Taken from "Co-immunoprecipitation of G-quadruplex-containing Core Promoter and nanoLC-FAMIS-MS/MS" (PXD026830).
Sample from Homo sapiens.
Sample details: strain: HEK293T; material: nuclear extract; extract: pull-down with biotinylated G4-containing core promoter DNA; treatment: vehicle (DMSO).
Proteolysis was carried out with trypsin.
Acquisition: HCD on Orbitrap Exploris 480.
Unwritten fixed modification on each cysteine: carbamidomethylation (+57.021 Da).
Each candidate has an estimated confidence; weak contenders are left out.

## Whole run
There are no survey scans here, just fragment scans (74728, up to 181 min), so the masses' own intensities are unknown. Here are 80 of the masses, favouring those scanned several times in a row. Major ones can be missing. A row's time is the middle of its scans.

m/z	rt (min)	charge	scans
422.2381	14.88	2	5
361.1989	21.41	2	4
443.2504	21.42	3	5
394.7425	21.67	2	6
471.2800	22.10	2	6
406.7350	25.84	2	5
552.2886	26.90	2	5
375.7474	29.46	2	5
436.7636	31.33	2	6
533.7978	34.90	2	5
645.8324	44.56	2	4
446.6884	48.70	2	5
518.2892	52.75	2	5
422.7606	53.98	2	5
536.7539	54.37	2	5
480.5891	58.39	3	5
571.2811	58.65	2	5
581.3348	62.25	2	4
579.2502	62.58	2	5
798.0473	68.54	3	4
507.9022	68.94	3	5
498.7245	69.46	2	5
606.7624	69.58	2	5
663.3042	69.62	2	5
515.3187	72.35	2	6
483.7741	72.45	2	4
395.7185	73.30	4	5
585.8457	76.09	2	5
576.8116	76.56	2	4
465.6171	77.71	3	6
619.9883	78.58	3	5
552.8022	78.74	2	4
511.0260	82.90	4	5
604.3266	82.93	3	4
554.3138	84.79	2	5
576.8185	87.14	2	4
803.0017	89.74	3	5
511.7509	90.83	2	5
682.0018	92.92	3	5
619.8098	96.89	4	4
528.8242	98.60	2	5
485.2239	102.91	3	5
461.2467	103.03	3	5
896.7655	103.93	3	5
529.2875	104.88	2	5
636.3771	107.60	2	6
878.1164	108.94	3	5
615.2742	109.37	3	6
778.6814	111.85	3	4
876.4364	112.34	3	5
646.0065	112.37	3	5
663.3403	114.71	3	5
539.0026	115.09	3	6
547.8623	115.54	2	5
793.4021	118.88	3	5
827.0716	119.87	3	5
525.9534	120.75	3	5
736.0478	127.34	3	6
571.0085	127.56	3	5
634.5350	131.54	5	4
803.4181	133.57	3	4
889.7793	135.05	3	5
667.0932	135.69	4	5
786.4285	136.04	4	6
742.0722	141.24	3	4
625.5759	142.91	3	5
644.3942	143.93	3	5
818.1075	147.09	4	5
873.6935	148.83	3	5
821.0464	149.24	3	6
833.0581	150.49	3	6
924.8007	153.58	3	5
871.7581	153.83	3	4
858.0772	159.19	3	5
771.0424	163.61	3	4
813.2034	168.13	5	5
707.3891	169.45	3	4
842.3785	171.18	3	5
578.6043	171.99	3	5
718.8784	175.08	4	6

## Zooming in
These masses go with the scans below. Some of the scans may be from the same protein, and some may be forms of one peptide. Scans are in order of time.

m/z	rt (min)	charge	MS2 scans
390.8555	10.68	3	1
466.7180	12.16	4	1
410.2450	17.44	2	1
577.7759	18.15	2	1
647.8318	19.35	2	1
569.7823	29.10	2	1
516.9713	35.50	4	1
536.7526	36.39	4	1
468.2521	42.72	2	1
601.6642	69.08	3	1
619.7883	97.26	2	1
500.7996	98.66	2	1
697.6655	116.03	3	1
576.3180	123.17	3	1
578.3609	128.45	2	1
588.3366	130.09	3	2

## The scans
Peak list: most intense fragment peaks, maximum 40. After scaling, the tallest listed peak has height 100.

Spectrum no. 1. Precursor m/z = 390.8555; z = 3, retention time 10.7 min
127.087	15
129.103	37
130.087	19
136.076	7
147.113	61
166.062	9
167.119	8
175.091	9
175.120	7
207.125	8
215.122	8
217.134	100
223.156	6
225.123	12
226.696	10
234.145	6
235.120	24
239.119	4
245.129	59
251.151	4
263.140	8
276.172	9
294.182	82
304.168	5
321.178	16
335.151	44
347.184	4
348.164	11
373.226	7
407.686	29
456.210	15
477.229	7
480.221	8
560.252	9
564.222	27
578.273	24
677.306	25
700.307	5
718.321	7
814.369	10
Fragment ions: y1 175.12, b4-NH3 2+ 239.12, y2 335.15, y6 2+ 407.69, y7 2+ 456.21, b4-NH3 477.23, internal HIND 480.22, y4 564.22, y5 677.31, y6 814.37
Best match: KMPHINDCR - 99%
Source protein: Ribosomal biogenesis protein LAS1L (LAS1L, Q9Y4W2)

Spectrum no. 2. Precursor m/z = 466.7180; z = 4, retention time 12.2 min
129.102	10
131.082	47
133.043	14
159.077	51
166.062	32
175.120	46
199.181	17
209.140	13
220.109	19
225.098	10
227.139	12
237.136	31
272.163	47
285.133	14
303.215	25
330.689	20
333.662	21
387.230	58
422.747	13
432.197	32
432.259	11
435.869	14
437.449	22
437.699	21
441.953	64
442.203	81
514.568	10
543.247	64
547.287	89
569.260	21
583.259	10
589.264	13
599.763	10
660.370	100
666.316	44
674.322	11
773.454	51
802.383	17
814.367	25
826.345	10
Fragment ions: imm(C(cam)) 133.04, y1 175.12, a2 209.14, b2 237.14, y4 2+ 285.13, y5 2+ 333.66, y3 432.20, y14 4+ 441.95, y14 4+ 13C 442.20, y13 3+ 543.25, y4 569.26, y9 2+ 599.76, y5 666.32, y13 2+ 814.37, y6 826.35
Best match: VHSGERPFQCPHCPR - 99%
Source protein: Zinc finger protein 581 (ZNF581, Q9P0T4)
Likely interfering peptide: SALLDEKR [z=2] - b2 159.08, b3 272.16, y2 303.22, y3 432.26, y4 547.29, y5 660.37, y6 773.45

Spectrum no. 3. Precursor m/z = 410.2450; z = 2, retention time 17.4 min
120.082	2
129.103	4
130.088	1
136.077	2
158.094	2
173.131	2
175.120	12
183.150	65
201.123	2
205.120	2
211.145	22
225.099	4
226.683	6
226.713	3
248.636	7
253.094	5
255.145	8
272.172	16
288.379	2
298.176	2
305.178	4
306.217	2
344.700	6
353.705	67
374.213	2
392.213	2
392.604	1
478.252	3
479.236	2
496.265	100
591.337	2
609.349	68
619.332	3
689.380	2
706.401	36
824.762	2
Fragment ions: y1-NH3 158.09, internal SL-CO 173.13, y1 175.12, a2 183.15, internal SL 201.12, b2 211.15, internal HS 225.10, y5 2+ 305.18, y6-H2O 2+ 344.70, y6 2+ 353.71, y5-H2O 591.34, y5 609.35, y6-NH3 689.38, y6 706.40
Best match: IPPHSLR - 80%
Source protein: Phosphatidylinositol 4-kinase alpha (PI4KA, P42356), if the peptide is right

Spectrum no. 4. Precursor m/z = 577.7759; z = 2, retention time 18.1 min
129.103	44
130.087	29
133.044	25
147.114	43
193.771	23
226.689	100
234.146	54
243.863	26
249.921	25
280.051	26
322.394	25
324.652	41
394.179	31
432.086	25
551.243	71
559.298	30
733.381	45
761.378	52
Fragment ions: y1-H2O 129.10, y1-NH3 130.09, imm(C(cam)) 133.04, y1 147.11, y2 234.15, b5 2+ 324.65, y3 394.18, b4 551.24, a6 733.38, b6 761.38
Best match: RFSCPLCSK - 99%
Source protein: Krueppel-like factor 16 (KLF16, Q9BXK1)

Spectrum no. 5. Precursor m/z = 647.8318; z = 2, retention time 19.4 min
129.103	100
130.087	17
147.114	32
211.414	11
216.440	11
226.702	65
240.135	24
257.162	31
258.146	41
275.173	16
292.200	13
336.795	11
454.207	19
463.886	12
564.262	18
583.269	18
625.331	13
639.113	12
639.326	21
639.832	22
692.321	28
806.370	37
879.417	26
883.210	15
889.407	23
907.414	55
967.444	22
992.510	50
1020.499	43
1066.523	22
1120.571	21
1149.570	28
Fragment ions: y1-H2O 129.10, y1-NH3 130.09, y1 147.11, y2-H2O 257.16, y2-NH3 258.15, y2 275.17, b7 2+ 454.21, b4 564.26, precursor-NH3 2+ 639.33, precursor-NH3 2+ 13C 639.83, b5 692.32, b6 806.37, a7 879.42, b7-H2O 889.41, b7 907.41, a8 992.51, b8 1020.50
Best match: RFMEQNTLQK - 99%
Source protein: Zinc finger protein 581 (ZNF581, Q9P0T4)

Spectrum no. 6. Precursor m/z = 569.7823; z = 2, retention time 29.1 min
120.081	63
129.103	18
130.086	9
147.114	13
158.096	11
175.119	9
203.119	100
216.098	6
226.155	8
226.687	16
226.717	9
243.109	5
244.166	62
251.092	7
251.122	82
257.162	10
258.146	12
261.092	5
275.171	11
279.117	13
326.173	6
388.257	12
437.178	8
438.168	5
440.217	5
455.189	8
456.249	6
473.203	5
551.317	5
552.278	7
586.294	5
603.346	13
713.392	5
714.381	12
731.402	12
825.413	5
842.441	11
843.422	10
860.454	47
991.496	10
Fragment ions: imm(F) 120.08, y1-H2O 129.10, y1-NH3 130.09, y1 147.11, internal NT 216.10, internal QN 243.11, a2 251.12, y2-H2O 257.16, y2-NH3 258.15, internal ME 261.09, y2 275.17, b2 279.12, y3 388.26, internal EQNT 473.20, y5 603.35, y6-H2O 713.39, y6-NH3 714.38, y6 731.40, y7-H2O 842.44, y7-NH3 843.42, y7 860.45, y8 991.50
Best match: FMEQNTLQK - 99%
Source protein: Zinc finger protein 581 (ZNF581, Q9P0T4)

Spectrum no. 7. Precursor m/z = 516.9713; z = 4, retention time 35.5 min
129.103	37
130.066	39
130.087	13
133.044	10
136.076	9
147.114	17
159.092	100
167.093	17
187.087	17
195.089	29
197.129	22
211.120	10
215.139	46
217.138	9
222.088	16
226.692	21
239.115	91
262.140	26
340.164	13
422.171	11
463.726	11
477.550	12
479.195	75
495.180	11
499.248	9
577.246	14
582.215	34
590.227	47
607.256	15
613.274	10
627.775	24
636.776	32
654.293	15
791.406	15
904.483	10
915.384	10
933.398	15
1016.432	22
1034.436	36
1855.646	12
Fragment ions: y1-H2O 129.10, y1-NH3 130.09, imm(C(cam)) 133.04, y1 147.11, imm(W) 159.09, a2 211.12, b2 239.12, y2 262.14, b3 340.16, y3 422.17, b8 2+ 463.73, y4 479.20, b9 2+ 499.25, y5-NH3 590.23, y5 607.26, b11-H2O 2+ 627.78, b11 2+ 636.78
Best match: THTGERPFACDWQGCDK - 99%
Source protein: Krueppel-like factor 16 (KLF16, Q9BXK1)

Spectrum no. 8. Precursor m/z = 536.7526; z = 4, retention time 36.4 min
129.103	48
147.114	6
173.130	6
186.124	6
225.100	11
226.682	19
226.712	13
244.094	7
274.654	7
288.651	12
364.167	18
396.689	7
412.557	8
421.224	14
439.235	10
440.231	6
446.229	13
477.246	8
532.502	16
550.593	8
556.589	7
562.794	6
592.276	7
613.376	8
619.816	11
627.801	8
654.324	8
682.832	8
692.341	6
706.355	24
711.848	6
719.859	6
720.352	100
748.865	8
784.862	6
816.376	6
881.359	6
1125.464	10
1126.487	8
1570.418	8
Fragment ions: y1-H2O 129.10, y1 147.11, y2-H2O 186.12, b2 225.10, b5 2+ 288.65, y3 364.17, b7 2+ 396.69, b4-H2O 421.22, b4 439.24, b8 2+ 446.23, y4 477.25, precursor-NH3 4+ 532.50, b14 3+ 556.59, y5 592.28, y13 2+ 784.86, y7 881.36, y9 1125.46
Best match: HSITHSEVKPFECDICGK - 99%
Source protein: Zinc finger protein 581 (ZNF581, Q9P0T4)

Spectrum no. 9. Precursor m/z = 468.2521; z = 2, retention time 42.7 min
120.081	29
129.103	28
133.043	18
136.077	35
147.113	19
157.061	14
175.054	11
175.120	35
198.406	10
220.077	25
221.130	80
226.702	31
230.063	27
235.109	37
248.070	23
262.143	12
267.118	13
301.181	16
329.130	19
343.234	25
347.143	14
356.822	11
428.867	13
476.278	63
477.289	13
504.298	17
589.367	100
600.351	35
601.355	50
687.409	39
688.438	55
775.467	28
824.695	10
Fragment ions: a1 133.04, y1 175.12, a2 220.08, b2-H2O 230.06, b2 248.07, b3-H2O 329.13, b3 347.14, y4 476.28, y5 589.37, y6 688.44, y7 775.47
Best match: CSVLSTLR - 99%
Source protein: Putative GTP-binding protein 6 (GTPBP6, O43824)

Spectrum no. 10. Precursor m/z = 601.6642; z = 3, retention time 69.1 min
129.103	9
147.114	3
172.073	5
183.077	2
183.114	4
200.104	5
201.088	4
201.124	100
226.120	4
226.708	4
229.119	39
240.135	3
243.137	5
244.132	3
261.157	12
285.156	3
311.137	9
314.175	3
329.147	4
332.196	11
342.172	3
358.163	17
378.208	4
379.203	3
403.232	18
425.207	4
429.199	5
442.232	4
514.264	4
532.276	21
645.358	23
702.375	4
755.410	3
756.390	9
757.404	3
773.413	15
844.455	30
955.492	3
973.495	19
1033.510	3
Fragment ions: y1-H2O 129.10, y1 147.11, y2-NH3 244.13, y2 261.16, b5 2+ 314.18, b4 514.26, y9 2+ 532.28, y11 2+ 645.36
Best match: QQKEIIEQGIDLFNK - 90%
Source protein: Brefeldin A-inhibited guanine nucleotide-exchange protein 1 (ARFGEF1, Q9Y6D6)
Likely interfering peptide: DLEAQIEAANK [z=2] - b2 229.12, y3 332.20, b3 358.16, y4 403.23, b4 429.20, y7 773.41, y8 844.46, y9 973.50

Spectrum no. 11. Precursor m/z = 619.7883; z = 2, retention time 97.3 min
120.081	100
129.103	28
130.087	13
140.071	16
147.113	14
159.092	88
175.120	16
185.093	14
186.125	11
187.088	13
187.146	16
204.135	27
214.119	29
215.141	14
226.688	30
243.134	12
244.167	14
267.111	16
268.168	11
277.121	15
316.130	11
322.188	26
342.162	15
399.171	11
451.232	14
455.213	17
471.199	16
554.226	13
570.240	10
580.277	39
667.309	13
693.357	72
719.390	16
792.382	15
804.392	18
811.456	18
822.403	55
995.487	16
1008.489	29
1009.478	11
Fragment ions: imm(F) 120.08, imm(W) 159.09, y1 175.12, internal EL-CO 215.14, internal EL 243.13, internal EF 277.12, internal WE 316.13, y2 322.19, b3-H2O 399.17, y3 451.23, y4 580.28, y5 693.36, y6-H2O 804.39, y6 822.40, y7 1008.49
Best match: ETWELEEFR - 99%
Source protein: Ribosomal biogenesis protein LAS1L (LAS1L, Q9Y4W2)

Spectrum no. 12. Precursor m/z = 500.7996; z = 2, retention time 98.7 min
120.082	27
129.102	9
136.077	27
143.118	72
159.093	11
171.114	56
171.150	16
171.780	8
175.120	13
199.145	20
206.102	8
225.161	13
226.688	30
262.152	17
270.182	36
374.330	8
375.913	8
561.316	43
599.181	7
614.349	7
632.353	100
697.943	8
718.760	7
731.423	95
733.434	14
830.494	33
Fragment ions: a2 143.12, imm(W) 159.09, b2 171.11, internal VV-CO 171.15, y1 175.12, internal VV 199.15, y2 262.15, b3 270.18, y4 561.32, y5-H2O 614.35, y5 632.35, y6 731.42, y7 830.49
Best match: GIVVAWLSR - 99%
Source protein: Ribosomal biogenesis protein LAS1L (LAS1L, Q9Y4W2)

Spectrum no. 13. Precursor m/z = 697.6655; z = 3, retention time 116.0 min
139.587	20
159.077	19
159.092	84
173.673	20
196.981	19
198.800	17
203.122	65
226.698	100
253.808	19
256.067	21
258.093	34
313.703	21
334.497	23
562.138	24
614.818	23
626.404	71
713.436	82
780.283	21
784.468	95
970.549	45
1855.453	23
Fragment ions: internal AS 159.08, imm(W) 159.09, a2 203.12, internal PC 258.09, y5 2+ 313.70, y5 626.40, y6 713.44, y7 784.47, y8 970.55
Best match: MVESCLGSPCWASPQLLR - 60%
Source protein: Ribosomal biogenesis protein LAS1L (LAS1L, Q9Y4W2), if the peptide is right

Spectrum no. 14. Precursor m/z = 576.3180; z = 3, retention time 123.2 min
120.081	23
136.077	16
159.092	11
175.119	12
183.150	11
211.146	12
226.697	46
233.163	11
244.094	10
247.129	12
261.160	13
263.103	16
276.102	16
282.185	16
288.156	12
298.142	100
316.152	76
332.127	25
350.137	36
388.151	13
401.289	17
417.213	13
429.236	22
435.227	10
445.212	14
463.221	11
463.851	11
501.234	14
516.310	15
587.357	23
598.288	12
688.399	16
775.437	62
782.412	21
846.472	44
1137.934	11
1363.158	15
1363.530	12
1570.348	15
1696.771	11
Fragment ions: y1 175.12, internal PLA 282.19, b4 388.15, y3 401.29, b5 501.23, y4 516.31, y5 587.36, b6 598.29, y6 688.40, y7 775.44, b8 782.41, y8 846.47
Best match: SGNELPLAVASTADLIR - 99%
Source protein: Ribosomal biogenesis protein LAS1L (LAS1L, Q9Y4W2)

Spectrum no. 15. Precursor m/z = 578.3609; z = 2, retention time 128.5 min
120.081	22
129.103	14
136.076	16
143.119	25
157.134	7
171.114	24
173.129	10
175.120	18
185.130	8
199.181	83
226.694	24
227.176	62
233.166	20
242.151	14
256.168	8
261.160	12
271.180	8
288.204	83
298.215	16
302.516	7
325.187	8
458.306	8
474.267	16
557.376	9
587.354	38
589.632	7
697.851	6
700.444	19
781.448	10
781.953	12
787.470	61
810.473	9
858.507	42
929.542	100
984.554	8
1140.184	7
Fragment ions: internal LA-CO 157.13, y1 175.12, internal LA 185.13, a2 199.18, b2 227.18, internal LAA 256.17, y2-NH3 271.18, y2 288.20, b3 298.22, y4 474.27, y5 587.35, y6 700.44, y7 787.47, y8 858.51, y9 929.54
Best match: LLAASILADLR - 99%
Source protein: Krueppel-like factor 16 (KLF16, Q9BXK1)

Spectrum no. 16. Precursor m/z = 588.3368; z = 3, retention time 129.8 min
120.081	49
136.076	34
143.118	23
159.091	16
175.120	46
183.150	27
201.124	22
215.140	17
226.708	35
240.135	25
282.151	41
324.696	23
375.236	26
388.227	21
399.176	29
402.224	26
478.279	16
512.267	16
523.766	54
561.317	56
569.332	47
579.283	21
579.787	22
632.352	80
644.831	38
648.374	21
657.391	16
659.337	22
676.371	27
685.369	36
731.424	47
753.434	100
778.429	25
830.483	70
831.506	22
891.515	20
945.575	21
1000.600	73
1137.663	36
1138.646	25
Against scan 12, this peptide measures about 762.40 Da heavier. Shared peaks include scan 12's y1, y4, y5, y6 and y7.
Fragment ions: imm(W) 159.09, y1 175.12, internal SL 201.12, b3-H2O 240.14, y3 375.24, y4 561.32, y10 2+ 569.33, y5 632.35, y12 2+ 648.37, y6 731.42, y14 2+ 753.43, y7 830.48, y9 1000.60, y10 1137.66
Best match: GSLPLSAHGIVVAWLSR - 99%
Source protein: Ribosomal biogenesis protein LAS1L (LAS1L, Q9Y4W2)

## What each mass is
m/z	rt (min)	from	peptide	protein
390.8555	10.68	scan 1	KMPHINDCR	LAS1L
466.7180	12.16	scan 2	VHSGERPFQCPHCPR	ZNF581
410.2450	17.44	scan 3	IPPHSLR (uncertain)	PI4KA, if the peptide is right
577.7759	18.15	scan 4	RFSCPLCSK	KLF16
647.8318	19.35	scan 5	RFMEQNTLQK	ZNF581
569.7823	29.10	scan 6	FMEQNTLQK	ZNF581
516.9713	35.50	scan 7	THTGERPFACDWQGCDK	KLF16
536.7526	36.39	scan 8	HSITHSEVKPFECDICGK	ZNF581
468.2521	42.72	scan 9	CSVLSTLR	GTPBP6
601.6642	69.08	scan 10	QQKEIIEQGIDLFNK	ARFGEF1
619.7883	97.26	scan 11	ETWELEEFR	LAS1L
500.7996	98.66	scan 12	GIVVAWLSR	LAS1L
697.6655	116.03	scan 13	MVESCLGSPCWASPQLLR (uncertain)	LAS1L, if the peptide is right
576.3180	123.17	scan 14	SGNELPLAVASTADLIR	LAS1L
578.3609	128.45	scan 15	LLAASILADLR	KLF16
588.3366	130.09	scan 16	GSLPLSAHGIVVAWLSR	LAS1L

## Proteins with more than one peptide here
- Scans 1, 11, 12, 14 and 16: 5 peptides of Ribosomal biogenesis protein LAS1L (LAS1L, Q9Y4W2). These scans cover residues 32-48, 80-96, 162-170 and 195-203 of its 734 residues. Scan 13 may belong here too.
- Scans 2, 5, 6 and 8: 4 peptides of Zinc finger protein 581 (ZNF581, Q9P0T4). These scans cover residues 105-122 and 166-190 of its 197 residues.
- Scans 4, 7 and 15: 3 peptides of Krueppel-like factor 16 (KLF16, Q9BXK1). These scans cover residues 78-88, 150-166 and 186-194 of its 252 residues.